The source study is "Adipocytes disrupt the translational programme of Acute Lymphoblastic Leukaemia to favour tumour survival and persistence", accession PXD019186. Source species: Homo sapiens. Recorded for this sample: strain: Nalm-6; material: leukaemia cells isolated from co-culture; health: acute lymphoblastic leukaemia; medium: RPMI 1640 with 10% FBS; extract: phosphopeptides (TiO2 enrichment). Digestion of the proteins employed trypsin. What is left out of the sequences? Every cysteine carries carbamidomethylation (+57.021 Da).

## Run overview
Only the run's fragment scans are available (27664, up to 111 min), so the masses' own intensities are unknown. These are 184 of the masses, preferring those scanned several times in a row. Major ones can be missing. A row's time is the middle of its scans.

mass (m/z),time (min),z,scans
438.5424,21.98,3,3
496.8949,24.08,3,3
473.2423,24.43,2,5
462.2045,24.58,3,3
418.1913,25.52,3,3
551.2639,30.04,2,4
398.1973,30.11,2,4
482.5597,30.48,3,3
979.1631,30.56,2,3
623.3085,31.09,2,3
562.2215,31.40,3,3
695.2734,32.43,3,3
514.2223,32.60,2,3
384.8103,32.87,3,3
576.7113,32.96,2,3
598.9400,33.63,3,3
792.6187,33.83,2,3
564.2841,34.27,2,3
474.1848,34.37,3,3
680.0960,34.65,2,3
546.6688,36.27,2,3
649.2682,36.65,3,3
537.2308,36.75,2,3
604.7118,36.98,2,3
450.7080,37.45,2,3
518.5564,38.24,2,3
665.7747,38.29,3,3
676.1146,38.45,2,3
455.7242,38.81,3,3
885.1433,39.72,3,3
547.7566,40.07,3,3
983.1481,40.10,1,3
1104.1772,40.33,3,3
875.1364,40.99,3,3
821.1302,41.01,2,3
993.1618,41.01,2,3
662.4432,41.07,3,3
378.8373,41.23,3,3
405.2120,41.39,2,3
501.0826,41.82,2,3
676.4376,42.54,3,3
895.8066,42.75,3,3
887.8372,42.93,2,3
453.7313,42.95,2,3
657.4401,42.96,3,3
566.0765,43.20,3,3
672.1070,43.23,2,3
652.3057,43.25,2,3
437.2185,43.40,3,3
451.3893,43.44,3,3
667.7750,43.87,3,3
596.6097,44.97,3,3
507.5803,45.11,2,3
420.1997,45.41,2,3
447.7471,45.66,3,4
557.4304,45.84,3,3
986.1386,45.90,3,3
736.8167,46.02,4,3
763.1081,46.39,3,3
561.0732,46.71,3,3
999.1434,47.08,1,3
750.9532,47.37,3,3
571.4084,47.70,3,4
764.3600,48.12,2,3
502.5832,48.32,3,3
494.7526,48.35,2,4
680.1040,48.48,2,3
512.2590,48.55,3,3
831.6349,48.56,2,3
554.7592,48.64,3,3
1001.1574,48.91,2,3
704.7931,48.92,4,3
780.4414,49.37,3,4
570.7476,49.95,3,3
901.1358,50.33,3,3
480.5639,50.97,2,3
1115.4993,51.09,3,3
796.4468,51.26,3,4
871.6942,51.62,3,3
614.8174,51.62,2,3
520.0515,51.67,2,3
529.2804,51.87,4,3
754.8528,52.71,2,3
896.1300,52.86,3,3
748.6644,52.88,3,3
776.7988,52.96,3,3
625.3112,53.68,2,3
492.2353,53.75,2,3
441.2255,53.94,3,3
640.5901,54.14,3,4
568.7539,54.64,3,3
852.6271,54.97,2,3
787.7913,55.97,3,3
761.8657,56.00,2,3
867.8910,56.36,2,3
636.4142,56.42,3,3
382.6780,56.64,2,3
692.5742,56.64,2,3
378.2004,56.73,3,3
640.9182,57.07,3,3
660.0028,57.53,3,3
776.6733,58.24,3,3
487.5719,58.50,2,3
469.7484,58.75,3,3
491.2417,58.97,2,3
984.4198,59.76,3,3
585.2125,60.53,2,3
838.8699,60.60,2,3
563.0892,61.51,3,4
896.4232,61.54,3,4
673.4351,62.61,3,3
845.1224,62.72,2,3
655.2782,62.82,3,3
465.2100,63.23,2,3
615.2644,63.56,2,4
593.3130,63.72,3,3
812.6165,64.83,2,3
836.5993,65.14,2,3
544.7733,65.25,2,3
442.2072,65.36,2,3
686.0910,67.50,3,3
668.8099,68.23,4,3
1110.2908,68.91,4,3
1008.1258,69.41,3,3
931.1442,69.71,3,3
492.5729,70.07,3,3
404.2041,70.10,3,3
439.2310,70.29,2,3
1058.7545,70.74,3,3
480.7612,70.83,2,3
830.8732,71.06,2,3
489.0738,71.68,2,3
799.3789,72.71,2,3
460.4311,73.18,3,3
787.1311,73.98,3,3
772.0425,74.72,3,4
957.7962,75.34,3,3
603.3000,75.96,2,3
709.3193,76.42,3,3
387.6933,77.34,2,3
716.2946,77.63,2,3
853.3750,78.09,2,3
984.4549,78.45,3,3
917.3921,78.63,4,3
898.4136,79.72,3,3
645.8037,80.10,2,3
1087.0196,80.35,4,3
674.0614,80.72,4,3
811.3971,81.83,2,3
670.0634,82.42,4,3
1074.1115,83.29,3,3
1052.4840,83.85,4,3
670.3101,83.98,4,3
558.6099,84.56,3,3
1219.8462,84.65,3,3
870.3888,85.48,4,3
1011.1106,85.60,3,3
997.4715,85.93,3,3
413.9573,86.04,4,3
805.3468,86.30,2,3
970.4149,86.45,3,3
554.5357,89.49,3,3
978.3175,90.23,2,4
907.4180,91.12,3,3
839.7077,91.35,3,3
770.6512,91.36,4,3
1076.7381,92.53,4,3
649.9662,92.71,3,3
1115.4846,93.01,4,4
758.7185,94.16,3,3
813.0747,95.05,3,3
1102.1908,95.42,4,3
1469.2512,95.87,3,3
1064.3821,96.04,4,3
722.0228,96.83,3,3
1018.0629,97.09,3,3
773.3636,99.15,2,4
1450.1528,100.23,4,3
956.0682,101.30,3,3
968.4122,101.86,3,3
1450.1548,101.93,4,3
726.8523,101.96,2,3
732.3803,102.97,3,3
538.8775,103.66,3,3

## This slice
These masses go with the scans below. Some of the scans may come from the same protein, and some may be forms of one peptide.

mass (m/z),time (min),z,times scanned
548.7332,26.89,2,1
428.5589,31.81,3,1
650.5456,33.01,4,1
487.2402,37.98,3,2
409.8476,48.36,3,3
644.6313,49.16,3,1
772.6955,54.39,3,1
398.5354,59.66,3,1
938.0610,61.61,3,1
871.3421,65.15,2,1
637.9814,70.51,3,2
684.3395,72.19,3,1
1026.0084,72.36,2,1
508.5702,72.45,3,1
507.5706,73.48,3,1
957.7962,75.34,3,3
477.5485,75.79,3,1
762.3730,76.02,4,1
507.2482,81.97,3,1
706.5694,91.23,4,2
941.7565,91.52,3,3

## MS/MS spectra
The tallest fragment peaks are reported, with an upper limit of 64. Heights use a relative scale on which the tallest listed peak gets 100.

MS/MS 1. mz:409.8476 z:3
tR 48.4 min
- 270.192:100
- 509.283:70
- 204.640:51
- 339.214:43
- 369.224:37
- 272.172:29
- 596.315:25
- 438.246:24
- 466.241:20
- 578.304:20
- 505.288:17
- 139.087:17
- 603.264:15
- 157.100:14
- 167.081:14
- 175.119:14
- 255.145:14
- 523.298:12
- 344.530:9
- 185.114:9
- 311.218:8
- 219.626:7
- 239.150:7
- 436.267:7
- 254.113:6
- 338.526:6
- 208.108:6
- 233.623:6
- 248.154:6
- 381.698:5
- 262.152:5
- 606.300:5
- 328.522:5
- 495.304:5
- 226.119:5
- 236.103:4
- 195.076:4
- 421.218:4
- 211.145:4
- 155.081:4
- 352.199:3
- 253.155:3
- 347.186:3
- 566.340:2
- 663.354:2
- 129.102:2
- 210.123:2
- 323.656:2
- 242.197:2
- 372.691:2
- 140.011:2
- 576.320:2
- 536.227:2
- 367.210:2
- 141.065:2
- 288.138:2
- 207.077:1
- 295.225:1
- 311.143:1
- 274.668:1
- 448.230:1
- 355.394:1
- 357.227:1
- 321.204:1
ID: RLS(+79.97)PSAS(+79.97)PPR (prob. 0.99)
Source protein: Serine/arginine repetitive matrix protein 1 (SRRM1, Q8IYB3)
Matched peaks:
- 270.192:100 [b2]
- 509.283:70 [y5-H3PO4]
- 204.640:51 [?]
- 339.214:43 [b3-H3PO4]
- 369.224:37 [y3]
- 272.172:29 [y2]
- 596.315:25 [y6-H3PO4]
- 438.246:24 [y4-H3PO4]
- 466.241:20 [?]
- 578.304:20 [?]
- 505.288:17 [?]
- 139.087:17 [?]
- 603.264:15 [b5-H2O]
- 157.100:14 [?]
- 167.081:14 [?]
- 175.119:14 [y1]
- 255.145:14 [y2-NH3]
- 523.298:12 [b5-H3PO4]
- 344.530:9 [?]
- 185.114:9 [y3^2]
- 311.218:8 [?]
- 219.626:7 [y4-H3PO4^2]
- 239.150:7 [?]
- 436.267:7 [b4-H3PO4]
- 254.113:6 [?]
- 338.526:6 [?]
- 208.108:6 [?]
- 233.623:6 [?]
- 248.154:6 [?]
- 381.698:5 [?]
- 262.152:5 [b5-H3PO4^2]
- 606.300:5 [?]
- 328.522:5 [?]
- 495.304:5 [?]
- 226.119:5 [?]
- 236.103:4 [?]
- 195.076:4 [?]
- 421.218:4 [?]
- 211.145:4 [?]
- 155.081:4 [?]
- 352.199:3 [y3-NH3]
- 253.155:3 [?]
- 347.186:3 [y7-H3PO4^2]
- 566.340:2 [?]
- 663.354:2 [?]
- 129.102:2 [?]
- 210.123:2 [?]
- 323.656:2 [?]
- 242.197:2 [a2]
- 372.691:2 [?]
- 140.011:2 [?]
- 576.320:2 [?]
- 536.227:2 [y4]
- 367.210:2 [?]
- 141.065:2 [?]
- 288.138:2 [?]
- 207.077:1 [?]
- 295.225:1 [?]
- 311.143:1 [b5^2]
- 274.668:1 [?]
- 448.230:1 [?]
- 355.394:1 [?]
- 357.227:1 [?]
- 321.204:1 [?]

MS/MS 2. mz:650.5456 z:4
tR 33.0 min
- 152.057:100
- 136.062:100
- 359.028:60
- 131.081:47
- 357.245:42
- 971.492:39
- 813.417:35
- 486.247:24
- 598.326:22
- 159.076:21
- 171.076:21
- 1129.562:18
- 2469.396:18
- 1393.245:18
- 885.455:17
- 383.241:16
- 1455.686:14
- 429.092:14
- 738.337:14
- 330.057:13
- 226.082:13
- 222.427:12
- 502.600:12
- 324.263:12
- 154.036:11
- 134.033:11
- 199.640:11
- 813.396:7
ID: ASNTST(+79.97)PTKGNTETSASASQTNHVK (prob. 0.35); or ASNTS(+79.97)TPTKGNTETSASASQTNHVK (prob. 0.15); or ASNT(+79.97)STPTKGNTETSASASQTNHVK (prob. 0.10); or ASNTSTPTKGNT(+79.97)ETSASASQTNHVK (prob. 0.10)
These differ only in where the modification sits.
Source protein: Cyclin-dependent kinase 13 (CDK13, Q14004), if the peptide is right
Matched peaks (top candidate):
- 152.057:100 [?]
- 136.062:100 [?]
- 359.028:60 [?]
- 131.081:47 [a2]
- 357.245:42 [?]
- 971.492:39 [y9]
- 813.417:35 [y7]
- 486.247:24 [y9^2]
- 598.326:22 [y5]
- 159.076:21 [b2]
- 171.076:21 [?]
- 1129.562:18 [y11]
- 2469.396:18 [?]
- 1393.245:18 [?]
- 885.455:17 [?]
- 383.241:16 [y3]
- 1455.686:14 [?]
- 429.092:14 [?]
- 738.337:14 [?]
- 330.057:13 [?]
- 226.082:13 [?]
- 222.427:12 [?]
- 502.600:12 [?]
- 324.263:12 [?]
- 154.036:11 [?]
- 134.033:11 [?]
- 199.640:11 [?]
- 813.396:7 [?]

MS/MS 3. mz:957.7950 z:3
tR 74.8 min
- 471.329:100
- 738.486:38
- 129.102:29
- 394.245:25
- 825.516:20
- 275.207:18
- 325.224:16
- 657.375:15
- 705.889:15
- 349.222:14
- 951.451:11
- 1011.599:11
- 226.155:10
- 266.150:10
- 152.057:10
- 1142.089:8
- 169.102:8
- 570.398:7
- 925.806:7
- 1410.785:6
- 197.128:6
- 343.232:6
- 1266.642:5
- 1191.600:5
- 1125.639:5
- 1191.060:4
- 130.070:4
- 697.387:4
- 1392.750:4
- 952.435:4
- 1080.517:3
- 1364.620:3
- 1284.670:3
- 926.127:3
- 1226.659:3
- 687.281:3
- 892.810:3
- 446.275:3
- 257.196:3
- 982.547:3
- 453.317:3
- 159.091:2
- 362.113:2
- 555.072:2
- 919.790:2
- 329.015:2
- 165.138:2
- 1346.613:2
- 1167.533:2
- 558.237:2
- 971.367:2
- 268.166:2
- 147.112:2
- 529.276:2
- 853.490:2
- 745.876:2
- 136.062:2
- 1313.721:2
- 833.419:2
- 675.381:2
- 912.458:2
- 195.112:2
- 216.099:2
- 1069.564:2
ID: KPPAPPSPVQS(+79.97)QS(+79.97)PSTNWSPAVPVKK (prob. 0.65); or KPPAPPS(+79.97)PVQSQS(+79.97)PSTNWSPAVPVKK (prob. 0.20); or KPPAPPSPVQSQS(+79.97)PS(+79.97)TNWSPAVPVKK (prob. 0.05)
These differ only in where the modification sits.
Source protein: Serine/arginine repetitive matrix protein 1 (SRRM1, Q8IYB3)
Matched peaks (top candidate):
- 471.329:100 [y4]
- 738.486:38 [y7]
- 129.102:29 [y1-H2O]
- 394.245:25 [b4]
- 825.516:20 [y8]
- 275.207:18 [y2]
- 325.224:16 [internal-PVK]
- 657.375:15 [?]
- 705.889:15 [y13^2]
- 349.222:14 [?]
- 951.451:11 [?]
- 1011.599:11 [y9]
- 226.155:10 [b2]
- 266.150:10 [internal-PPA]
- 152.057:10 [?]
- 1142.089:8 [?]
- 169.102:8 [?]
- 570.398:7 [y5]
- 925.806:7 [?]
- 1410.785:6 [y13]
- 197.128:6 [internal-PV]
- 343.232:6 [?]
- 1266.642:5 [?]
- 1191.600:5 [?]
- 1125.639:5 [y10]
- 1191.060:4 [y21^2]
- 130.070:4 [?]
- 697.387:4 [?]
- 1392.750:4 [y13-H2O]
- 952.435:4 [?]
- 1080.517:3 [?]
- 1364.620:3 [?]
- 1284.670:3 [?]
- 926.127:3 [?]
- 1226.659:3 [?]
- 687.281:3 [?]
- 892.810:3 [?]
- 446.275:3 [?]
- 257.196:3 [y2-H2O]
- 982.547:3 [b10-NH3]
- 453.317:3 [y4-H2O]
- 159.091:2 [imm. W]
- 362.113:2 [?]
- 555.072:2 [?]
- 919.790:2 [?]
- 329.015:2 [?]
- 165.138:2 [?]
- 1346.613:2 [?]
- 1167.533:2 [?]
- 558.237:2 [?]
- 971.367:2 [?]
- 268.166:2 [internal-PAV]
- 147.112:2 [y1]
- 529.276:2 [?]
- 853.490:2 [b9-H2O]
- 745.876:2 [?]
- 136.062:2 [?]
- 1313.721:2 [y12]
- 833.419:2 [?]
- 675.381:2 [b7]
- 912.458:2 [?]
- 195.112:2 [internal-PP]
- 216.099:2 [internal-TN]
- 1069.564:2 [?]

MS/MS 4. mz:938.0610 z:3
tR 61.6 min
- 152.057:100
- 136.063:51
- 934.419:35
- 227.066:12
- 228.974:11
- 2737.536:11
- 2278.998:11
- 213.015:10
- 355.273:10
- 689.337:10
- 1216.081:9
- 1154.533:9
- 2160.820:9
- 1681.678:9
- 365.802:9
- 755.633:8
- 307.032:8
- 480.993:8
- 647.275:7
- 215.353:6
ID: RGPNYTSGYGTNSELS(+79.97)NPSETESER (prob. 0.30); or RGPNYTSGYGTNS(+79.97)ELSNPSETESER (prob. 0.15); or RGPNYTS(+79.97)GYGTNSELSNPSETESER (prob. 0.05)
These differ only in where the modification sits.
Source protein: RNA-binding protein FXR1 (FXR1, P51114), if the peptide is right
Matched peaks (top candidate):
- 152.057:100 [?]
- 136.063:51 [?]
- 934.419:35 [y8]
- 227.066:12 [?]
- 228.974:11 [?]
- 2737.536:11 [?]
- 2278.998:11 [?]
- 213.015:10 [?]
- 355.273:10 [?]
- 689.337:10 [b6]
- 1216.081:9 [?]
- 1154.533:9 [b11]
- 2160.820:9 [?]
- 1681.678:9 [?]
- 365.802:9 [?]
- 755.633:8 [?]
- 307.032:8 [?]
- 480.993:8 [?]
- 647.275:7 [?]
- 215.353:6 [?]

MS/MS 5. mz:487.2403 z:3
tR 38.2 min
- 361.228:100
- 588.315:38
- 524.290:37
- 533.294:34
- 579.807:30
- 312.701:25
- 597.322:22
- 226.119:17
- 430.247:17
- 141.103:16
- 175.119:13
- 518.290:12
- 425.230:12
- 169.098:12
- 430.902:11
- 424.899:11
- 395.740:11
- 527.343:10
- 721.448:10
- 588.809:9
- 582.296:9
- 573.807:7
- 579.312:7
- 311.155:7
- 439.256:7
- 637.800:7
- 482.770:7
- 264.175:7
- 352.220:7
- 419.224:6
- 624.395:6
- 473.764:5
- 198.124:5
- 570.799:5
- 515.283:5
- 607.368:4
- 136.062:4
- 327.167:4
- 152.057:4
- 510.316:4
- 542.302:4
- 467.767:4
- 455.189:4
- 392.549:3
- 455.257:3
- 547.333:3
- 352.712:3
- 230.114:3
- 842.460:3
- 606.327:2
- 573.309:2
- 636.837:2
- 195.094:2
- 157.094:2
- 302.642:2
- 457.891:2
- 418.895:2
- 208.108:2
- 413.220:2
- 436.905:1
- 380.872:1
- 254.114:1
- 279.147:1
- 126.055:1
ID: APQTSSS(+79.97)PPPVRR (prob. 0.95)
Source protein: Serine/arginine repetitive matrix protein 1 (SRRM1, Q8IYB3)
Matched peaks:
- 361.228:100 [y6^2]
- 588.315:38 [?]
- 524.290:37 [?]
- 533.294:34 [y10-H3PO4^2]
- 579.807:30 [?]
- 312.701:25 [y5^2]
- 597.322:22 [y11-H3PO4^2]
- 226.119:17 [internal-PQ]
- 430.247:17 [?]
- 141.103:16 [a2]
- 175.119:13 [y1]
- 518.290:12 [?]
- 425.230:12 [?]
- 169.098:12 [b2]
- 430.902:11 [?]
- 424.899:11 [?]
- 395.740:11 [y7-H3PO4^2]
- 527.343:10 [y4]
- 721.448:10 [y6]
- 588.809:9 [?]
- 582.296:9 [?]
- 573.807:7 [?]
- 579.312:7 [?]
- 311.155:7 [?]
- 439.256:7 [y8-H3PO4^2]
- 637.800:7 [y11-NH3^2]
- 482.770:7 [y9-H3PO4^2]
- 264.175:7 [y4^2]
- 352.220:7 [?]
- 419.224:6 [?]
- 624.395:6 [y5]
- 473.764:5 [?]
- 198.124:5 [internal-PQ-CO]
- 570.799:5 [?]
- 515.283:5 [?]
- 607.368:4 [y5-NH3]
- 136.062:4 [?]
- 327.167:4 [internal-PQT]
- 152.057:4 [?]
- 510.316:4 [y4-NH3]
- 542.302:4 [?]
- 467.767:4 [?]
- 455.189:4 [?]
- 392.549:3 [?]
- 455.257:3 [?]
- 547.333:3 [internal-PPPVR]
- 352.712:3 [y6-NH3^2]
- 230.114:3 [internal-QT]
- 842.460:3 [?]
- 606.327:2 [?]
- 573.309:2 [?]
- 636.837:2 [?]
- 195.094:2 [?]
- 157.094:2 [?]
- 302.642:2 [?]
- 457.891:2 [?]
- 418.895:2 [?]
- 208.108:2 [?]
- 413.220:2 [?]
- 436.905:1 [?]
- 380.872:1 [?]
- 254.114:1 [?]
- 279.147:1 [b3-H2O]
- 126.055:1 [?]

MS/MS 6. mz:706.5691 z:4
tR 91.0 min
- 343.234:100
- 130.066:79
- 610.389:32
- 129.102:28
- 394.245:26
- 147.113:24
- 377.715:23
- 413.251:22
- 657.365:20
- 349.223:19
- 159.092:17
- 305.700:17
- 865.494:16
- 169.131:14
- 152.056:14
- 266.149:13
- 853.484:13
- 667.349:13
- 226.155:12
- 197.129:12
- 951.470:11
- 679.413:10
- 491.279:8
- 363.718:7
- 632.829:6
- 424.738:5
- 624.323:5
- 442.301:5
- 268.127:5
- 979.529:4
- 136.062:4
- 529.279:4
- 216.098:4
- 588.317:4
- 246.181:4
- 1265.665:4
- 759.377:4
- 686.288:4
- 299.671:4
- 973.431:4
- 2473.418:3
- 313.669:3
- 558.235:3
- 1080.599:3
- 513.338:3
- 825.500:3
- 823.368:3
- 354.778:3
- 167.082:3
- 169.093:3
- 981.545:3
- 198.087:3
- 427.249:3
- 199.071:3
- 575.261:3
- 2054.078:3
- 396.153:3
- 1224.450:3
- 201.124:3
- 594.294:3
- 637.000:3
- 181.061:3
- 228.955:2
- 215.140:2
ID: KPPAPPS(+79.97)PVQSQS(+79.97)PSTNWS(+79.97)PAVPVK (prob. 0.85); or KPPAPPS(+79.97)PVQS(+79.97)QSPSTNWS(+79.97)PAVPVK (prob. 0.10)
These differ only in where the modification sits.
Source protein: Serine/arginine repetitive matrix protein 1 (SRRM1, Q8IYB3)
Matched peaks (top candidate):
- 343.234:100 [y3]
- 130.066:79 [?]
- 610.389:32 [y6]
- 129.102:28 [y1-H2O]
- 394.245:26 [b4]
- 147.113:24 [y1]
- 377.715:23 [b8-H3PO4^2]
- 413.251:22 [?]
- 657.365:20 [b7-H3PO4]
- 349.223:19 [?]
- 159.092:17 [imm. W]
- 305.700:17 [y6^2]
- 865.494:16 [y8-H3PO4]
- 169.131:14 [?]
- 152.056:14 [?]
- 266.149:13 [internal-PPA]
- 853.484:13 [b9-H3PO4]
- 667.349:13 [?]
- 226.155:12 [b2]
- 197.129:12 [internal-PV]
- 951.470:11 [b9]
- 679.413:10 [y7-H3PO4]
- 491.279:8 [b10-H3PO4^2]
- 363.718:7 [?]
- 632.829:6 [?]
- 424.738:5 [?]
- 624.323:5 [?]
- 442.301:5 [y4]
- 268.127:5 [?]
- 979.529:4 [y9-H3PO4]
- 136.062:4 [?]
- 529.279:4 [?]
- 216.098:4 [internal-QS]
- 588.317:4 [?]
- 246.181:4 [y2]
- 1265.665:4 [?]
- 759.377:4 [y7-H2O]
- 686.288:4 [internal-PPS(+79.97)PVQ]
- 299.671:4 [?]
- 973.431:4 [?]
- 2473.418:3 [?]
- 313.669:3 [?]
- 558.235:3 [internal-PPS(+79.97)PV]
- 1080.599:3 [?]
- 513.338:3 [y5]
- 825.500:3 [?]
- 823.368:3 [?]
- 354.778:3 [?]
- 167.082:3 [?]
- 169.093:3 [?]
- 981.545:3 [b10-H3PO4]
- 198.087:3 [internal-QS-H2O]
- 427.249:3 [b9-H3PO4^2]
- 199.071:3 [?]
- 575.261:3 [?]
- 2054.078:3 [?]
- 396.153:3 [?]
- 1224.450:3 [?]
- 201.124:3 [?]
- 594.294:3 [?]
- 637.000:3 [?]
- 181.061:3 [?]
- 228.955:2 [?]
- 215.140:2 [?]

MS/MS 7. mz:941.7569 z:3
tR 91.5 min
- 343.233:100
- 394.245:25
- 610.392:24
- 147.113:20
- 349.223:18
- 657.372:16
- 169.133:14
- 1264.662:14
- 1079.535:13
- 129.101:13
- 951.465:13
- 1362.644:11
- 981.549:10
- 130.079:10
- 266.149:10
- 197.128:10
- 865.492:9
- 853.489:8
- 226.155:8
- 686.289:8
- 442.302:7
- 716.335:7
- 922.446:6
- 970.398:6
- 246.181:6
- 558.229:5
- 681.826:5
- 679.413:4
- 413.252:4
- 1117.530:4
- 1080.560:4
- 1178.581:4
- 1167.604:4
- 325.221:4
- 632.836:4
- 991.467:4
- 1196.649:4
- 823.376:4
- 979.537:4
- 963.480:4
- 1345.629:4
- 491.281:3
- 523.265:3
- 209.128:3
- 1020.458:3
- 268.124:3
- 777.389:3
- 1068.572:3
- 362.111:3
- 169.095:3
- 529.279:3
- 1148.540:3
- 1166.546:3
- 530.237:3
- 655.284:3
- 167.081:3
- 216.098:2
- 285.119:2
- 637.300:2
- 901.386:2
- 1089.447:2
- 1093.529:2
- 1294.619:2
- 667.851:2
The same neutral mass as scan 6, at another charge. Shared peaks include that scan's b2, b4, b9, y1, y2, y3, y4 and y6.
ID: KPPAPPS(+79.97)PVQSQS(+79.97)PSTNWS(+79.97)PAVPVK (prob. 0.95)
Source protein: Serine/arginine repetitive matrix protein 1 (SRRM1, Q8IYB3)
Matched peaks:
- 343.233:100 [y3]
- 394.245:25 [b4]
- 610.392:24 [y6]
- 147.113:20 [y1]
- 349.223:18 [?]
- 657.372:16 [b7-H3PO4]
- 169.133:14 [internal-PV-CO]
- 1264.662:14 [y12-H3PO4]
- 1079.535:13 [b10]
- 129.101:13 [y1-H2O]
- 951.465:13 [b9]
- 1362.644:11 [y12]
- 981.549:10 [b10-H3PO4]
- 130.079:10 [?]
- 266.149:10 [internal-PPA]
- 197.128:10 [internal-PV]
- 865.492:9 [y8-H3PO4]
- 853.489:8 [b9-H3PO4]
- 226.155:8 [b2]
- 686.289:8 [internal-PPS(+79.97)PVQ]
- 442.302:7 [y4]
- 716.335:7 [y13-H3PO4^2]
- 922.446:6 [?]
- 970.398:6 [?]
- 246.181:6 [y2]
- 558.229:5 [internal-PPS(+79.97)PV]
- 681.826:5 [y12^2]
- 679.413:4 [y7-H3PO4]
- 413.252:4 [?]
- 1117.530:4 [?]
- 1080.560:4 [?]
- 1178.581:4 [?]
- 1167.604:4 [?]
- 325.221:4 [y3-H2O]
- 632.836:4 [y12-H3PO4^2]
- 991.467:4 [?]
- 1196.649:4 [b12-H3PO4]
- 823.376:4 [?]
- 979.537:4 [y9-H3PO4]
- 963.480:4 [?]
- 1345.629:4 [y12-NH3]
- 491.281:3 [b10-H3PO4^2]
- 523.265:3 [?]
- 209.128:3 [b2-NH3]
- 1020.458:3 [?]
- 268.124:3 [?]
- 777.389:3 [y7]
- 1068.572:3 [?]
- 362.111:3 [internal-PPS(+79.97)]
- 169.095:3 [?]
- 529.279:3 [?]
- 1148.540:3 [b11-H2O]
- 1166.546:3 [?]
- 530.237:3 [?]
- 655.284:3 [?]
- 167.081:3 [?]
- 216.098:2 [internal-QS]
- 285.119:2 [?]
- 637.300:2 [?]
- 901.386:2 [?]
- 1089.447:2 [?]
- 1093.529:2 [?]
- 1294.619:2 [b12]
- 667.851:2 [?]

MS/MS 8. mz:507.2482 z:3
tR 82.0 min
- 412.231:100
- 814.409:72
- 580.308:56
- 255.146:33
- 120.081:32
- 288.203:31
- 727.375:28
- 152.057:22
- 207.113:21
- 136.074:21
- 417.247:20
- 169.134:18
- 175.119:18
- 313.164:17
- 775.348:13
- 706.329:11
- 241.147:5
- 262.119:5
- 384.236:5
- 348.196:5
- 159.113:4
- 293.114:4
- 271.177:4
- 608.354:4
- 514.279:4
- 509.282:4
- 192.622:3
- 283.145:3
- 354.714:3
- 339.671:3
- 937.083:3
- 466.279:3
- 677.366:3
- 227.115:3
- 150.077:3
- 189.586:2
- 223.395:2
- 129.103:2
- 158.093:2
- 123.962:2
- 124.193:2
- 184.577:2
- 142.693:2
ID: SRS(+79.97)VPVSFYEIR (prob. 0.90); or S(+79.97)RSVPVSFYEIR (prob. 0.10)
These differ only in where the modification sits.
Source protein: Rho guanine nucleotide exchange factor 18 (ARHGEF18, Q6ZSZ5)
Matched peaks (top candidate):
- 412.231:100 [b4-H3PO4]
- 814.409:72 [y6]
- 580.308:56 [y4]
- 255.146:33 [b5-H3PO4^2]
- 120.081:32 [imm. F]
- 288.203:31 [y2]
- 727.375:28 [y5]
- 152.057:22 [?]
- 207.113:21 [?]
- 136.074:21 [imm. Y]
- 417.247:20 [y3]
- 169.134:18 [?]
- 175.119:18 [y1]
- 313.164:17 [b3-H3PO4]
- 775.348:13 [b7-H2O]
- 706.329:11 [b6]
- 241.147:5 [?]
- 262.119:5 [?]
- 384.236:5 [?]
- 348.196:5 [b7-H3PO4^2]
- 159.113:4 [?]
- 293.114:4 [internal-YE]
- 271.177:4 [y2-NH3]
- 608.354:4 [b6-H3PO4]
- 514.279:4 [?]
- 509.282:4 [b5-H3PO4]
- 192.622:3 [?]
- 283.145:3 [?]
- 354.714:3 [?]
- 339.671:3 [?]
- 937.083:3 [?]
- 466.279:3 [?]
- 677.366:3 [?]
- 227.115:3 [b2-NH3]
- 150.077:3 [?]
- 189.586:2 [?]
- 223.395:2 [?]
- 129.103:2 [?]
- 158.093:2 [y1-NH3]
- 123.962:2 [?]
- 124.193:2 [?]
- 184.577:2 [?]
- 142.693:2 [?]

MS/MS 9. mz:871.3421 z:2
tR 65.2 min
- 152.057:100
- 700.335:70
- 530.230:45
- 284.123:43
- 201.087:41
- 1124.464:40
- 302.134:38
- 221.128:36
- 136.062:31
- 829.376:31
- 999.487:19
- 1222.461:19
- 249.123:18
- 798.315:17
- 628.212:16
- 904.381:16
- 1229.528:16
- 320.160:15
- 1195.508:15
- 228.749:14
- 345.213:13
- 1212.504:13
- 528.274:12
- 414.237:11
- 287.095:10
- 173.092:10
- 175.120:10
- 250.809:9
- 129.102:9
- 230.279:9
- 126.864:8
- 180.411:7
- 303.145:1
ID: AETFAGYDCTNS(+79.97)PTK (prob. 0.98)
Source protein: Rho guanine nucleotide exchange factor 18 (ARHGEF18, Q6ZSZ5)
Matched peaks:
- 152.057:100 [?]
- 700.335:70 [?]
- 530.230:45 [?]
- 284.123:43 [b3-H2O]
- 201.087:41 [b2]
- 1124.464:40 [y10-H3PO4]
- 302.134:38 [b3]
- 221.128:36 [?]
- 136.062:31 [?]
- 829.376:31 [?]
- 999.487:19 [?]
- 1222.461:19 [y10]
- 249.123:18 [?]
- 798.315:17 [?]
- 628.212:16 [?]
- 904.381:16 [y8-H3PO4]
- 1229.528:16 [?]
- 320.160:15 [internal-TFA]
- 1195.508:15 [y11-H3PO4]
- 228.749:14 [?]
- 345.213:13 [y3]
- 1212.504:13 [?]
- 528.274:12 [y5-H3PO4]
- 414.237:11 [y4-H3PO4]
- 287.095:10 [?]
- 173.092:10 [a2]
- 175.120:10 [?]
- 250.809:9 [?]
- 129.102:9 [y1-H2O]
- 230.279:9 [?]
- 126.864:8 [?]
- 180.411:7 [?]
- 303.145:1 [?]

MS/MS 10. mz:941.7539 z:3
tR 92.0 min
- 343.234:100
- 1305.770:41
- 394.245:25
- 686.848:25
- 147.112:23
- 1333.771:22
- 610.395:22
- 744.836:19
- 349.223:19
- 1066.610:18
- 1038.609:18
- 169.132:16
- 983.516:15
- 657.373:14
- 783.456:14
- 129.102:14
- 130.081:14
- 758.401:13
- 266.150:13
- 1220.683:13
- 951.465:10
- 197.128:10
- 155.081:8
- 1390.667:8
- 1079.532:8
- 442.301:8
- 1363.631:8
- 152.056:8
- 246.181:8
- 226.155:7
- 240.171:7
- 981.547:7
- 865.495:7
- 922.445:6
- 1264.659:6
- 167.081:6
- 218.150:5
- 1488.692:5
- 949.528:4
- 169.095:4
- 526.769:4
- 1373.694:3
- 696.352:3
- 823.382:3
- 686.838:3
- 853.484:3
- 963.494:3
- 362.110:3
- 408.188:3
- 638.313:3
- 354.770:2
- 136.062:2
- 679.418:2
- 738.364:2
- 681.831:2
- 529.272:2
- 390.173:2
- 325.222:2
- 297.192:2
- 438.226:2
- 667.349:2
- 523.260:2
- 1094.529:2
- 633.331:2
Same neutral mass as scan 6, in a different charge state. Shared peaks include that scan's b2, b4, b9, y1, y2, y3, y4 and y6.
ID: KPPAPPS(+79.97)PVQSQS(+79.97)PSTNWS(+79.97)PAVPVK (prob. 0.85); or KPPAPPS(+79.97)PVQS(+79.97)QSPSTNWS(+79.97)PAVPVK (prob. 0.10)
These differ only in where the modification sits.
Source protein: Serine/arginine repetitive matrix protein 1 (SRRM1, Q8IYB3)
Matched peaks (top candidate):
- 343.234:100 [y3]
- 1305.770:41 [?]
- 394.245:25 [b4]
- 686.848:25 [?]
- 147.112:23 [y1]
- 1333.771:22 [?]
- 610.395:22 [y6]
- 744.836:19 [?]
- 349.223:19 [?]
- 1066.610:18 [?]
- 1038.609:18 [?]
- 169.132:16 [?]
- 983.516:15 [?]
- 657.373:14 [b7-H3PO4]
- 783.456:14 [?]
- 129.102:14 [y1-H2O]
- 130.081:14 [?]
- 758.401:13 [?]
- 266.150:13 [internal-PPA]
- 1220.683:13 [?]
- 951.465:10 [b9]
- 197.128:10 [?]
- 155.081:8 [?]
- 1390.667:8 [?]
- 1079.532:8 [b10]
- 442.301:8 [y4]
- 1363.631:8 [b13-H3PO4]
- 152.056:8 [?]
- 246.181:8 [y2]
- 226.155:7 [b2]
- 240.171:7 [?]
- 981.547:7 [b10-H3PO4]
- 865.495:7 [y8-H3PO4]
- 922.445:6 [?]
- 1264.659:6 [y12-H3PO4]
- 167.081:6 [?]
- 218.150:5 [?]
- 1488.692:5 [?]
- 949.528:4 [?]
- 169.095:4 [?]
- 526.769:4 [?]
- 1373.694:3 [?]
- 696.352:3 [?]
- 823.382:3 [?]
- 686.838:3 [?]
- 853.484:3 [b9-H3PO4]
- 963.494:3 [?]
- 362.110:3 [internal-PPS(+79.97)]
- 408.188:3 [?]
- 638.313:3 [?]
- 354.770:2 [?]
- 136.062:2 [?]
- 679.418:2 [y7-H3PO4]
- 738.364:2 [?]
- 681.831:2 [y12^2]
- 529.272:2 [?]
- 390.173:2 [?]
- 325.222:2 [y3-H2O]
- 297.192:2 [?]
- 438.226:2 [?]
- 667.349:2 [?]
- 523.260:2 [?]
- 1094.529:2 [?]
- 633.331:2 [?]

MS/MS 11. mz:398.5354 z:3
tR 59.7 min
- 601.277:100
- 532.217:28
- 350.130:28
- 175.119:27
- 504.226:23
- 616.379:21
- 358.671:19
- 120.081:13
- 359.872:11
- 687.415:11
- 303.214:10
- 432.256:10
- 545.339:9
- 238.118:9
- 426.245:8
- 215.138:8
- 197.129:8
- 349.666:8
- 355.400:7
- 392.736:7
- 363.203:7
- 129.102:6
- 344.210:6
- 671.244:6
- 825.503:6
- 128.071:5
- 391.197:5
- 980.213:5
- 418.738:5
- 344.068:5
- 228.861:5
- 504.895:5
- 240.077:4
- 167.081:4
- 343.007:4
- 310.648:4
ID: ELS(+79.97)PAALEKR (prob. 0.99)
Source protein: Surfeit locus protein 6 (SURF6, O75683)
Matched peaks:
- 601.277:100 [?]
- 532.217:28 [?]
- 350.130:28 [?]
- 175.119:27 [y1]
- 504.226:23 [?]
- 616.379:21 [y5]
- 358.671:19 [?]
- 120.081:13 [?]
- 359.872:11 [?]
- 687.415:11 [y6]
- 303.214:10 [y2]
- 432.256:10 [y3]
- 545.339:9 [y4]
- 238.118:9 [?]
- 426.245:8 [?]
- 215.138:8 [a2]
- 197.129:8 [?]
- 349.666:8 [?]
- 355.400:7 [?]
- 392.736:7 [y7^2]
- 363.203:7 [?]
- 129.102:6 [?]
- 344.210:6 [y6^2]
- 671.244:6 [?]
- 825.503:6 [?]
- 128.071:5 [?]
- 391.197:5 [?]
- 980.213:5 [?]
- 418.738:5 [?]
- 344.068:5 [?]
- 228.861:5 [?]
- 504.895:5 [?]
- 240.077:4 [?]
- 167.081:4 [?]
- 343.007:4 [?]
- 310.648:4 [?]

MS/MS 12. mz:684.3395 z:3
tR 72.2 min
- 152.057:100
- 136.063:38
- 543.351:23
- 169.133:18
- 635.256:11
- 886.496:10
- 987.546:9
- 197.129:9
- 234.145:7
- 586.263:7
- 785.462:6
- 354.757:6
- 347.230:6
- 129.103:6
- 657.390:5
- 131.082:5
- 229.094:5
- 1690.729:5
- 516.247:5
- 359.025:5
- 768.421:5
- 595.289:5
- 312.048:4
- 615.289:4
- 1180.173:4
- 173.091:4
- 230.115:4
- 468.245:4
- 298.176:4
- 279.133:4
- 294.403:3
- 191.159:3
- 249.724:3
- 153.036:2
ID: ASPVTTS(+79.97)PTAATTQNPVLSK (prob. 0.45); or AS(+79.97)PVTTSPTAATTQNPVLSK (prob. 0.25); or ASPVTT(+79.97)SPTAATTQNPVLSK (prob. 0.10); or ASPVTTSPT(+79.97)AATTQNPVLSK (prob. 0.05)
These differ only in where the modification sits.
Source protein: Isoform 3 of Ligand-dependent corepressor (LCOR, Q96JN0-3) (or a close relative)
Matched peaks (top candidate):
- 152.057:100 [?]
- 136.063:38 [?]
- 543.351:23 [y5]
- 169.133:18 [?]
- 635.256:11 [?]
- 886.496:10 [y8]
- 987.546:9 [y9]
- 197.129:9 [?]
- 234.145:7 [y2]
- 586.263:7 [?]
- 785.462:6 [?]
- 354.757:6 [?]
- 347.230:6 [y3]
- 129.103:6 [y1-H2O]
- 657.390:5 [y6]
- 131.082:5 [a2]
- 229.094:5 [?]
- 1690.729:5 [?]
- 516.247:5 [?]
- 359.025:5 [?]
- 768.421:5 [y7-NH3]
- 595.289:5 [?]
- 312.048:4 [?]
- 615.289:4 [?]
- 1180.173:4 [?]
- 173.091:4 [?]
- 230.115:4 [?]
- 468.245:4 [?]
- 298.176:4 [internal-PVT]
- 279.133:4 [?]
- 294.403:3 [?]
- 191.159:3 [?]
- 249.724:3 [?]
- 153.036:2 [?]

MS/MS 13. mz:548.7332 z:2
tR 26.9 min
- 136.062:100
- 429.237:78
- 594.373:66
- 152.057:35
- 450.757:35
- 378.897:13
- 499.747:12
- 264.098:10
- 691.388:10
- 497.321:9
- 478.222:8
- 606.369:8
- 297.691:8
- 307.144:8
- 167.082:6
ID: AS(+79.97)PS(+79.97)PPPKR (prob. 0.90)
Source protein: Serine/arginine repetitive matrix protein 1 (SRRM1, Q8IYB3)
Matched peaks:
- 136.062:100 [?]
- 429.237:78 [?]
- 594.373:66 [y5]
- 152.057:35 [?]
- 450.757:35 [?]
- 378.897:13 [?]
- 499.747:12 [p-H3PO4^2]
- 264.098:10 [?]
- 691.388:10 [?]
- 497.321:9 [y4]
- 478.222:8 [?]
- 606.369:8 [?]
- 297.691:8 [y5^2]
- 307.144:8 [?]
- 167.082:6 [?]

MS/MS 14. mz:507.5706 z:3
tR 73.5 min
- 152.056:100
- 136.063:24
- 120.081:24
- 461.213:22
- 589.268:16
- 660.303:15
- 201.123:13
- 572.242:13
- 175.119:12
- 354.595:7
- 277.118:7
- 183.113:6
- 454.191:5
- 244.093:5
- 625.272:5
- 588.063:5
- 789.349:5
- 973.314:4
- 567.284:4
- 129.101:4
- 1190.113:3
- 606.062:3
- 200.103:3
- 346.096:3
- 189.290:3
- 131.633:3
ID: EVQDLFEAQGNDR (prob. 0.90)
Source protein: Protein unc-45 homolog A (UNC45A, Q9H3U1)
Matched peaks:
- 152.056:100 [?]
- 136.063:24 [?]
- 120.081:24 [imm. F]
- 461.213:22 [y4]
- 589.268:16 [y5]
- 660.303:15 [y6]
- 201.123:13 [a2]
- 572.242:13 [y5-NH3]
- 175.119:12 [y1]
- 354.595:7 [?]
- 277.118:7 [internal-FE]
- 183.113:6 [?]
- 454.191:5 [b4-H2O]
- 244.093:5 [internal-QD]
- 625.272:5 [?]
- 588.063:5 [?]
- 789.349:5 [y7]
- 973.314:4 [?]
- 567.284:4 [b5-H2O]
- 129.101:4 [?]
- 1190.113:3 [?]
- 606.062:3 [?]
- 200.103:3 [internal-AQ]
- 346.096:3 [?]
- 189.290:3 [?]
- 131.633:3 [?]

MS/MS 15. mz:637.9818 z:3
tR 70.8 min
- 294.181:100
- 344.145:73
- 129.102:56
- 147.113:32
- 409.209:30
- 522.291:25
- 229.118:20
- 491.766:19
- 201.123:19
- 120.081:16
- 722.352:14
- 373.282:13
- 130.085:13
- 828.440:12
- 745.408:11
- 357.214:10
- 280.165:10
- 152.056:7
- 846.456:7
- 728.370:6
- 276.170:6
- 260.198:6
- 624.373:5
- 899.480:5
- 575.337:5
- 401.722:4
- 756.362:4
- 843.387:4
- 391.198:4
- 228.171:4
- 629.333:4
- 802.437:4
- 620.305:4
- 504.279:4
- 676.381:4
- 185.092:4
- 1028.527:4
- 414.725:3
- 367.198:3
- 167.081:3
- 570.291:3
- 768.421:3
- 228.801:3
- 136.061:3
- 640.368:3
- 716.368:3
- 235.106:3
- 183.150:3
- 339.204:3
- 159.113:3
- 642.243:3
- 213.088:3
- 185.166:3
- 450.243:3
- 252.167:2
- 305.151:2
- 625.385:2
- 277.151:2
ID: VKEPSVQEATS(+79.97)TSDILK (prob. 0.70); or VKEPSVQEATST(+79.97)SDILK (prob. 0.25)
These differ only in where the modification sits.
Source protein: Serine/arginine repetitive matrix protein 1 (SRRM1, Q8IYB3)
Matched peaks (top candidate):
- 294.181:100 [?]
- 344.145:73 [?]
- 129.102:56 [y1-H2O]
- 147.113:32 [y1]
- 409.209:30 [?]
- 522.291:25 [?]
- 229.118:20 [?]
- 491.766:19 [?]
- 201.123:19 [?]
- 120.081:16 [?]
- 722.352:14 [?]
- 373.282:13 [y3]
- 130.085:13 [y1-NH3]
- 828.440:12 [?]
- 745.408:11 [y7-H3PO4]
- 357.214:10 [b3]
- 280.165:10 [?]
- 152.056:7 [?]
- 846.456:7 [y8-H3PO4]
- 728.370:6 [?]
- 276.170:6 [?]
- 260.198:6 [y2]
- 624.373:5 [?]
- 899.480:5 [?]
- 575.337:5 [y5]
- 401.722:4 [?]
- 756.362:4 [?]
- 843.387:4 [y7]
- 391.198:4 [?]
- 228.171:4 [b2]
- 629.333:4 [?]
- 802.437:4 [?]
- 620.305:4 [?]
- 504.279:4 [?]
- 676.381:4 [y6]
- 185.092:4 [?]
- 1028.527:4 [?]
- 414.725:3 [?]
- 367.198:3 [?]
- 167.081:3 [?]
- 570.291:3 [?]
- 768.421:3 [b7]
- 228.801:3 [?]
- 136.061:3 [?]
- 640.368:3 [b6]
- 716.368:3 [?]
- 235.106:3 [?]
- 183.150:3 [?]
- 339.204:3 [b3-H2O]
- 159.113:3 [?]
- 642.243:3 [?]
- 213.088:3 [?]
- 185.166:3 [?]
- 450.243:3 [?]
- 252.167:2 [?]
- 305.151:2 [?]
- 625.385:2 [?]
- 277.151:2 [?]

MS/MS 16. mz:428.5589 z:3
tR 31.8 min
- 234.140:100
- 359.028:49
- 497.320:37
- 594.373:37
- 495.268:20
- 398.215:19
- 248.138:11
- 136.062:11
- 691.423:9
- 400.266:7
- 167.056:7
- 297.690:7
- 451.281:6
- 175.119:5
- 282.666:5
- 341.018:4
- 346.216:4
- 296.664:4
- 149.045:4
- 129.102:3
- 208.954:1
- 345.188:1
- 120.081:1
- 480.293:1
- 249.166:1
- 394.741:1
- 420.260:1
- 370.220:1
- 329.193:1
ID: RTAS(+79.97)PPPPPKR (prob. 0.98)
Source protein: Serine/arginine repetitive matrix protein 1 (SRRM1, Q8IYB3)
Matched peaks:
- 234.140:100 [?]
- 359.028:49 [?]
- 497.320:37 [y4]
- 594.373:37 [y5]
- 495.268:20 [b5-H3PO4]
- 398.215:19 [b4-H3PO4]
- 248.138:11 [b5-H3PO4^2]
- 136.062:11 [?]
- 691.423:9 [y6]
- 400.266:7 [y3]
- 167.056:7 [?]
- 297.690:7 [y5^2]
- 451.281:6 [?]
- 175.119:5 [y1]
- 282.666:5 [?]
- 341.018:4 [?]
- 346.216:4 [y6^2]
- 296.664:4 [b6-H3PO4^2]
- 149.045:4 [?]
- 129.102:3 [?]
- 208.954:1 [?]
- 345.188:1 [b7-H3PO4^2]
- 120.081:1 [?]
- 480.293:1 [y4-NH3]
- 249.166:1 [y4^2]
- 394.741:1 [y7^2]
- 420.260:1 [internal-PPPK]
- 370.220:1 [?]
- 329.193:1 [b3]

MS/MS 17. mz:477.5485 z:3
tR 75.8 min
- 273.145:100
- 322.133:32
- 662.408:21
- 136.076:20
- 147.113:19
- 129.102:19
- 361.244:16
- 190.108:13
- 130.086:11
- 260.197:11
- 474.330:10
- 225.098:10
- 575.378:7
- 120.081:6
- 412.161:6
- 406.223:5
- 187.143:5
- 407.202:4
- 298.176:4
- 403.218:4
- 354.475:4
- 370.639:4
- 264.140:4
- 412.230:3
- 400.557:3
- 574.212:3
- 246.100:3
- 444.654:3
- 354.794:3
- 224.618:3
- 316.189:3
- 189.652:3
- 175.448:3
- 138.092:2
ID: HSS(+79.97)IS(+79.97)PSTLTLK (prob. 0.90); or HS(+79.97)SIS(+79.97)PSTLTLK (prob. 0.05)
These differ only in where the modification sits.
Source protein: Cyclin-dependent kinase 13 (CDK13, Q14004)
Matched peaks (top candidate):
- 273.145:100 [?]
- 322.133:32 [?]
- 662.408:21 [y6]
- 136.076:20 [?]
- 147.113:19 [y1]
- 129.102:19 [y1-H2O]
- 361.244:16 [y3]
- 190.108:13 [?]
- 130.086:11 [y1-NH3]
- 260.197:11 [y2]
- 474.330:10 [y4]
- 225.098:10 [b2]
- 575.378:7 [y5]
- 120.081:6 [?]
- 412.161:6 [?]
- 406.223:5 [?]
- 187.143:5 [?]
- 407.202:4 [b4-H3PO4]
- 298.176:4 [internal-TLT-H2O]
- 403.218:4 [internal-STLT]
- 354.475:4 [?]
- 370.639:4 [?]
- 264.140:4 [?]
- 412.230:3 [?]
- 400.557:3 [?]
- 574.212:3 [?]
- 246.100:3 [?]
- 444.654:3 [?]
- 354.794:3 [?]
- 224.618:3 [?]
- 316.189:3 [internal-TLT]
- 189.652:3 [?]
- 175.448:3 [?]
- 138.092:2 [?]

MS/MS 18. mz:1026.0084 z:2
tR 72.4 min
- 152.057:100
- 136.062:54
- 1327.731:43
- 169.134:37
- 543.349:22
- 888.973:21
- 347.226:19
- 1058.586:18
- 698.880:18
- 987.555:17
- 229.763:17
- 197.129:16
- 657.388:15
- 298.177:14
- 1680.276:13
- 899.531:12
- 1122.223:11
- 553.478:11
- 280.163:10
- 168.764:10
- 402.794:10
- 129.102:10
ID: ASPVTTS(+79.97)PTAATTQNPVLSK (prob. 0.70); or AS(+79.97)PVTTSPTAATTQNPVLSK (prob. 0.10)
These differ only in where the modification sits.
Source protein: Isoform 3 of Ligand-dependent corepressor (LCOR, Q96JN0-3) (or a close relative), if the peptide is right
Matched peaks (top candidate):
- 152.057:100 [?]
- 136.062:54 [?]
- 1327.731:43 [y13]
- 169.134:37 [?]
- 543.349:22 [y5]
- 888.973:21 [?]
- 347.226:19 [y3]
- 1058.586:18 [y10]
- 698.880:18 [y14-H3PO4^2]
- 987.555:17 [y9]
- 229.763:17 [?]
- 197.129:16 [?]
- 657.388:15 [y6]
- 298.177:14 [internal-PVT]
- 1680.276:13 [?]
- 899.531:12 [?]
- 1122.223:11 [?]
- 553.478:11 [?]
- 280.163:10 [internal-PVT-H2O]
- 168.764:10 [?]
- 402.794:10 [?]
- 129.102:10 [y1-H2O]

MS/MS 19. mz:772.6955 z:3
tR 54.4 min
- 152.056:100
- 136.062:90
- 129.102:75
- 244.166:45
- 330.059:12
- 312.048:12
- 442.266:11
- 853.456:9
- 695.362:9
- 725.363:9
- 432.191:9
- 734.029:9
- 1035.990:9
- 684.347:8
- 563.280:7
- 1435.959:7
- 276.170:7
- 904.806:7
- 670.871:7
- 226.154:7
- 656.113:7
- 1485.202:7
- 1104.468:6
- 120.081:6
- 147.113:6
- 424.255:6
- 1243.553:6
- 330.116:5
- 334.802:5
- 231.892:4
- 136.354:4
ID: KFSGFSAKPNNSGEAPSS(+79.97)PTPK picked at isotope +1 (prob. 0.50); or KFSGFSAKPNNSGEAPS(+79.97)SPTPK picked at isotope +1 (prob. 0.30); or KFSGFSAKPNNSGEAPSSPT(+79.97)PK picked at isotope +1 (prob. 0.10)
These differ only in where the modification sits.
Source protein: DNA ligase 3 (LIG3, P49916)
Matched peaks (top candidate):
- 152.056:100 [?]
- 136.062:90 [?]
- 129.102:75 [y1-H2O]
- 244.166:45 [y2]
- 330.059:12 [?]
- 312.048:12 [?]
- 442.266:11 [y4]
- 853.456:9 [b8]
- 695.362:9 [?]
- 725.363:9 [b7]
- 432.191:9 [?]
- 734.029:9 [?]
- 1035.990:9 [b21-H3PO4^2]
- 684.347:8 [?]
- 563.280:7 [?]
- 1435.959:7 [?]
- 276.170:7 [b2]
- 904.806:7 [?]
- 670.871:7 [?]
- 226.154:7 [y2-H2O]
- 656.113:7 [?]
- 1485.202:7 [?]
- 1104.468:6 [?]
- 120.081:6 [imm. F]
- 147.113:6 [y1]
- 424.255:6 [y4-H2O]
- 1243.553:6 [?]
- 330.116:5 [?]
- 334.802:5 [?]
- 231.892:4 [?]
- 136.354:4 [?]

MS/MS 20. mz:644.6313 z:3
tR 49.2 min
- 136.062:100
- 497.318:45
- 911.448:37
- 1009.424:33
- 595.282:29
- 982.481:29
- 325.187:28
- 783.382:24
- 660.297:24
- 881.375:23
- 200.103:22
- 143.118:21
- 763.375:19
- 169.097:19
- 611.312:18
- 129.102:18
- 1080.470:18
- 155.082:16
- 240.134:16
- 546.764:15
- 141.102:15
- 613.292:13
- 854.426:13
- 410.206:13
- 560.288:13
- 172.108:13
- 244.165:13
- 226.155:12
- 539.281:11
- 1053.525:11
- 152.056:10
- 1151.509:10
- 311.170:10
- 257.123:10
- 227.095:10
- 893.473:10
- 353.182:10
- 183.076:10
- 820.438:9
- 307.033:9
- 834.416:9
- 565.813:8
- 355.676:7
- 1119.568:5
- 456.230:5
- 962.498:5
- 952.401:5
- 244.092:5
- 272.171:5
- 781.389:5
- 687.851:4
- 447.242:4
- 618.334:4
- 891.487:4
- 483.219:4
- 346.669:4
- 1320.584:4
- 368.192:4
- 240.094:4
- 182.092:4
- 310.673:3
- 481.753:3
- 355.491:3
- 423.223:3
ID: QAGIGGEPAAAGAGCS(+79.97)PRPK (prob. 0.99)
Source protein: Male-specific lethal 1 homolog (MSL1, Q68DK7)
Matched peaks:
- 136.062:100 [?]
- 497.318:45 [y4]
- 911.448:37 [y9-H3PO4]
- 1009.424:33 [y9]
- 595.282:29 [b7-H2O]
- 982.481:29 [y10-H3PO4]
- 325.187:28 [?]
- 783.382:24 [y7-H3PO4]
- 660.297:24 [y13^2]
- 881.375:23 [y7]
- 200.103:22 [b2]
- 143.118:21 [?]
- 763.375:19 [b9-H2O]
- 169.097:19 [internal-PA]
- 611.312:18 [y13-H3PO4^2]
- 129.102:18 [y1-H2O]
- 1080.470:18 [y10]
- 155.082:16 [?]
- 240.134:16 [internal-PAA]
- 546.764:15 [?]
- 141.102:15 [internal-PA-CO]
- 613.292:13 [b7]
- 854.426:13 [y8-H3PO4]
- 410.206:13 [b5-NH3]
- 560.288:13 [?]
- 172.108:13 [a2]
- 244.165:13 [y2]
- 226.155:12 [y2-H2O]
- 539.281:11 [?]
- 1053.525:11 [y11-H3PO4]
- 152.056:10 [?]
- 1151.509:10 [y11]
- 311.170:10 [internal-PAAA]
- 257.123:10 [b3]
- 227.095:10 [?]
- 893.473:10 [?]
- 353.182:10 [b4-NH3]
- 183.076:10 [b2-NH3]
- 820.438:9 [?]
- 307.033:9 [?]
- 834.416:9 [b10-H2O]
- 565.813:8 [?]
- 355.676:7 [?]
- 1119.568:5 [?]
- 456.230:5 [y9-H3PO4^2]
- 962.498:5 [?]
- 952.401:5 [y8]
- 244.092:5 [internal-GGE]
- 272.171:5 [?]
- 781.389:5 [b9]
- 687.851:4 [?]
- 447.242:4 [?]
- 618.334:4 [?]
- 891.487:4 [?]
- 483.219:4 [?]
- 346.669:4 [?]
- 1320.584:4 [?]
- 368.192:4 [internal-PAAAG]
- 240.094:4 [b3-NH3]
- 182.092:4 [b2-H2O]
- 310.673:3 [?]
- 481.753:3 [?]
- 355.491:3 [?]
- 423.223:3 [?]

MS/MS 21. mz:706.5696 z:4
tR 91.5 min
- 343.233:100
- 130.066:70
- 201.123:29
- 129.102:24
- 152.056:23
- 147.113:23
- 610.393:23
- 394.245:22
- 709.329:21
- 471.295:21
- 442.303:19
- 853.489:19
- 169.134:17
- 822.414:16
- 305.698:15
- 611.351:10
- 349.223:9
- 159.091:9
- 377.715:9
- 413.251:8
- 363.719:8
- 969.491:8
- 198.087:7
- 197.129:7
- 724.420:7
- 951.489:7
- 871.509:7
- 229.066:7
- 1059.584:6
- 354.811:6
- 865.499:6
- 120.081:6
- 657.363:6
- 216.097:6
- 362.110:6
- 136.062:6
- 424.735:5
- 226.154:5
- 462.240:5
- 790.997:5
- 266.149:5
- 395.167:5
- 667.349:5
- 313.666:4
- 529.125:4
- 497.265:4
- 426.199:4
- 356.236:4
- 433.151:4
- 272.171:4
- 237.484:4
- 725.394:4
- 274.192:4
ID: KPPAPPS(+79.97)PVQSQS(+79.97)PSTNWS(+79.97)PAVPVK (prob. 0.45); or KPPAPPS(+79.97)PVQSQSPS(+79.97)TNWS(+79.97)PAVPVK (prob. 0.10); or KPPAPPS(+79.97)PVQS(+79.97)QSPSTNWS(+79.97)PAVPVK (prob. 0.10)
These differ only in where the modification sits.
Source protein: Serine/arginine repetitive matrix protein 1 (SRRM1, Q8IYB3), if the peptide is right
Matched peaks (top candidate):
- 343.233:100 [y3]
- 130.066:70 [?]
- 201.123:29 [?]
- 129.102:24 [y1-H2O]
- 152.056:23 [?]
- 147.113:23 [y1]
- 610.393:23 [y6]
- 394.245:22 [b4]
- 709.329:21 [?]
- 471.295:21 [?]
- 442.303:19 [y4]
- 853.489:19 [b9-H3PO4]
- 169.134:17 [?]
- 822.414:16 [?]
- 305.698:15 [y6^2]
- 611.351:10 [?]
- 349.223:9 [?]
- 159.091:9 [imm. W]
- 377.715:9 [b8-H3PO4^2]
- 413.251:8 [?]
- 363.719:8 [?]
- 969.491:8 [?]
- 198.087:7 [?]
- 197.129:7 [?]
- 724.420:7 [?]
- 951.489:7 [?]
- 871.509:7 [?]
- 229.066:7 [?]
- 1059.584:6 [?]
- 354.811:6 [?]
- 865.499:6 [y8-H3PO4]
- 120.081:6 [?]
- 657.363:6 [b7-H3PO4]
- 216.097:6 [?]
- 362.110:6 [internal-PPS(+79.97)]
- 136.062:6 [?]
- 424.735:5 [?]
- 226.154:5 [b2]
- 462.240:5 [?]
- 790.997:5 [?]
- 266.149:5 [internal-PPA]
- 395.167:5 [?]
- 667.349:5 [?]
- 313.666:4 [?]
- 529.125:4 [?]
- 497.265:4 [?]
- 426.199:4 [?]
- 356.236:4 [?]
- 433.151:4 [?]
- 272.171:4 [?]
- 237.484:4 [?]
- 725.394:4 [?]
- 274.192:4 [?]

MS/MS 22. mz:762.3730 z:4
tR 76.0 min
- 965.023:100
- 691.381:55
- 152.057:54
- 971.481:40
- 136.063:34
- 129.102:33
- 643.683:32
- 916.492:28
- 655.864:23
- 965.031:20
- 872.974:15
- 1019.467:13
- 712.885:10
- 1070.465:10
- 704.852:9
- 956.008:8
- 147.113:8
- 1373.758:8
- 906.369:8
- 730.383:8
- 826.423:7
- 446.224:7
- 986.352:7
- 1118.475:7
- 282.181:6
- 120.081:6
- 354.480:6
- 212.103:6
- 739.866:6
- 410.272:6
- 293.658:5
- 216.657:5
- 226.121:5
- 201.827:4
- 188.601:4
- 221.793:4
ID: KYS(+79.97)EVDDSLPSGGEKPSKNETGLLSSIK picked at isotope +1 (prob. 0.40); or KYSEVDDS(+79.97)LPSGGEKPSKNETGLLSSIK picked at isotope +1 (prob. 0.15)
These differ only in where the modification sits.
Source protein: CTD small phosphatase-like protein 2 (CTDSPL2, Q05D32), if the peptide is right
Matched peaks (top candidate):
- 965.023:100 [y19^2]
- 691.381:55 [?]
- 152.057:54 [?]
- 971.481:40 [?]
- 136.063:34 [?]
- 129.102:33 [y1-H2O]
- 643.683:32 [y19^3]
- 916.492:28 [y18^2]
- 655.864:23 [?]
- 965.031:20 [?]
- 872.974:15 [y17^2]
- 1019.467:13 [b9-H3PO4]
- 712.885:10 [?]
- 1070.465:10 [?]
- 704.852:9 [?]
- 956.008:8 [y19-H2O^2]
- 147.113:8 [y1]
- 1373.758:8 [y13]
- 906.369:8 [b8-H3PO4]
- 730.383:8 [?]
- 826.423:7 [?]
- 446.224:7 [?]
- 986.352:7 [b8-H2O]
- 1118.475:7 [?]
- 282.181:6 [?]
- 120.081:6 [?]
- 354.480:6 [?]
- 212.103:6 [?]
- 739.866:6 [?]
- 410.272:6 [?]
- 293.658:5 [?]
- 216.657:5 [?]
- 226.121:5 [?]
- 201.827:4 [?]
- 188.601:4 [?]
- 221.793:4 [?]

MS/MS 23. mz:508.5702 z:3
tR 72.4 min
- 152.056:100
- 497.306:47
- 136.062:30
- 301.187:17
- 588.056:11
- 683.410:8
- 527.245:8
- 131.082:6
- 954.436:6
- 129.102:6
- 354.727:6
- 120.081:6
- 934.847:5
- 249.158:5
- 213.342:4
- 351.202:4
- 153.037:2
ID: S(+79.97)AADSISESVPVGPK (prob. 0.45); or SAADS(+79.97)ISESVPVGPK (prob. 0.30); or SAADSIS(+79.97)ESVPVGPK (prob. 0.15)
These differ only in where the modification sits.
Source protein: Ubiquitin carboxyl-terminal hydrolase 5 (USP5, P45974)
Matched peaks (top candidate):
- 152.056:100 [?]
- 497.306:47 [y5]
- 136.062:30 [?]
- 301.187:17 [y3]
- 588.056:11 [?]
- 683.410:8 [y7]
- 527.245:8 [b6-H3PO4]
- 131.082:6 [?]
- 954.436:6 [?]
- 129.102:6 [y1-H2O]
- 354.727:6 [?]
- 120.081:6 [?]
- 934.847:5 [?]
- 249.158:5 [y5^2]
- 213.342:4 [?]
- 351.202:4 [internal-PVGP]
- 153.037:2 [?]

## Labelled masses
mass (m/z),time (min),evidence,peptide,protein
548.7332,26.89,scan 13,AS(+79.97)PS(+79.97)PPPKR,SRRM1
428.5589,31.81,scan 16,RTAS(+79.97)PPPPPKR,SRRM1
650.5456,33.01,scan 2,ASNTST(+79.97)PTKGNTETSASASQTNHVK (only a guess),"CDK13, if the peptide is right"
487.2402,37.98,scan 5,APQTSSS(+79.97)PPPVRR,SRRM1
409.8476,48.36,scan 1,RLS(+79.97)PSAS(+79.97)PPR,SRRM1
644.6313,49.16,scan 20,QAGIGGEPAAAGAGCS(+79.97)PRPK,MSL1
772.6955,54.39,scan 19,KFSGFSAKPNNSGEAPSS(+79.97)PTPK picked at isotope +1 (site uncertain),LIG3
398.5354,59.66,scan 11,ELS(+79.97)PAALEKR,SURF6
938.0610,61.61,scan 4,RGPNYTSGYGTNSELS(+79.97)NPSETESER (only a guess),"FXR1, if the peptide is right"
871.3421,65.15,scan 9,AETFAGYDCTNS(+79.97)PTK,ARHGEF18
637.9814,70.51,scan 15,VKEPSVQEATS(+79.97)TSDILK (site uncertain),SRRM1
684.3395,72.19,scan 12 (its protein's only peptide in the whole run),ASPVTTS(+79.97)PTAATTQNPVLSK (site uncertain),LCOR (or a close relative) (rests on one peptide)
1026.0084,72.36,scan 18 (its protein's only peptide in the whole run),ASPVTTS(+79.97)PTAATTQNPVLSK (uncertain),"LCOR (or a close relative), if the peptide is right (rests on one peptide)"
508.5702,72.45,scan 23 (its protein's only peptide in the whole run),S(+79.97)AADSISESVPVGPK (site uncertain),USP5 (rests on one peptide)
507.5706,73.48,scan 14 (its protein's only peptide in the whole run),EVQDLFEAQGNDR,UNC45A (rests on one peptide)
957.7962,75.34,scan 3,KPPAPPSPVQS(+79.97)QS(+79.97)PSTNWSPAVPVKK (site uncertain),SRRM1
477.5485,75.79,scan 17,HSS(+79.97)IS(+79.97)PSTLTLK (site uncertain),CDK13
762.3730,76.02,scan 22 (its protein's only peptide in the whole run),KYS(+79.97)EVDDSLPSGGEKPSKNETGLLSSIK picked at isotope +1 (only a guess),"CTDSPL2, if the peptide is right (rests on one peptide)"
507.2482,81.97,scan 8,SRS(+79.97)VPVSFYEIR (site uncertain),ARHGEF18
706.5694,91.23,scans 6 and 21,KPPAPPS(+79.97)PVQSQS(+79.97)PSTNWS(+79.97)PAVPVK (site uncertain),SRRM1
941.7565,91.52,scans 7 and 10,KPPAPPS(+79.97)PVQSQS(+79.97)PSTNWS(+79.97)PAVPVK,SRRM1

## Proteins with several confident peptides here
- Scans 1, 3, 5, 6, 7, 10, 13, 15 and 16: 7 peptides of Serine/arginine repetitive matrix protein 1 (SRRM1, Q8IYB3). These scans cover residues 230-246, 387-396, 613-623, 625-633, 690-702 and 763-788 of its 904 residues. Scan 21 may belong here too.
- Scans 8 and 9: 2 peptides of Rho guanine nucleotide exchange factor 18 (ARHGEF18, Q6ZSZ5). These scans cover residues 153-164 and 910-924 of its 1361 residues.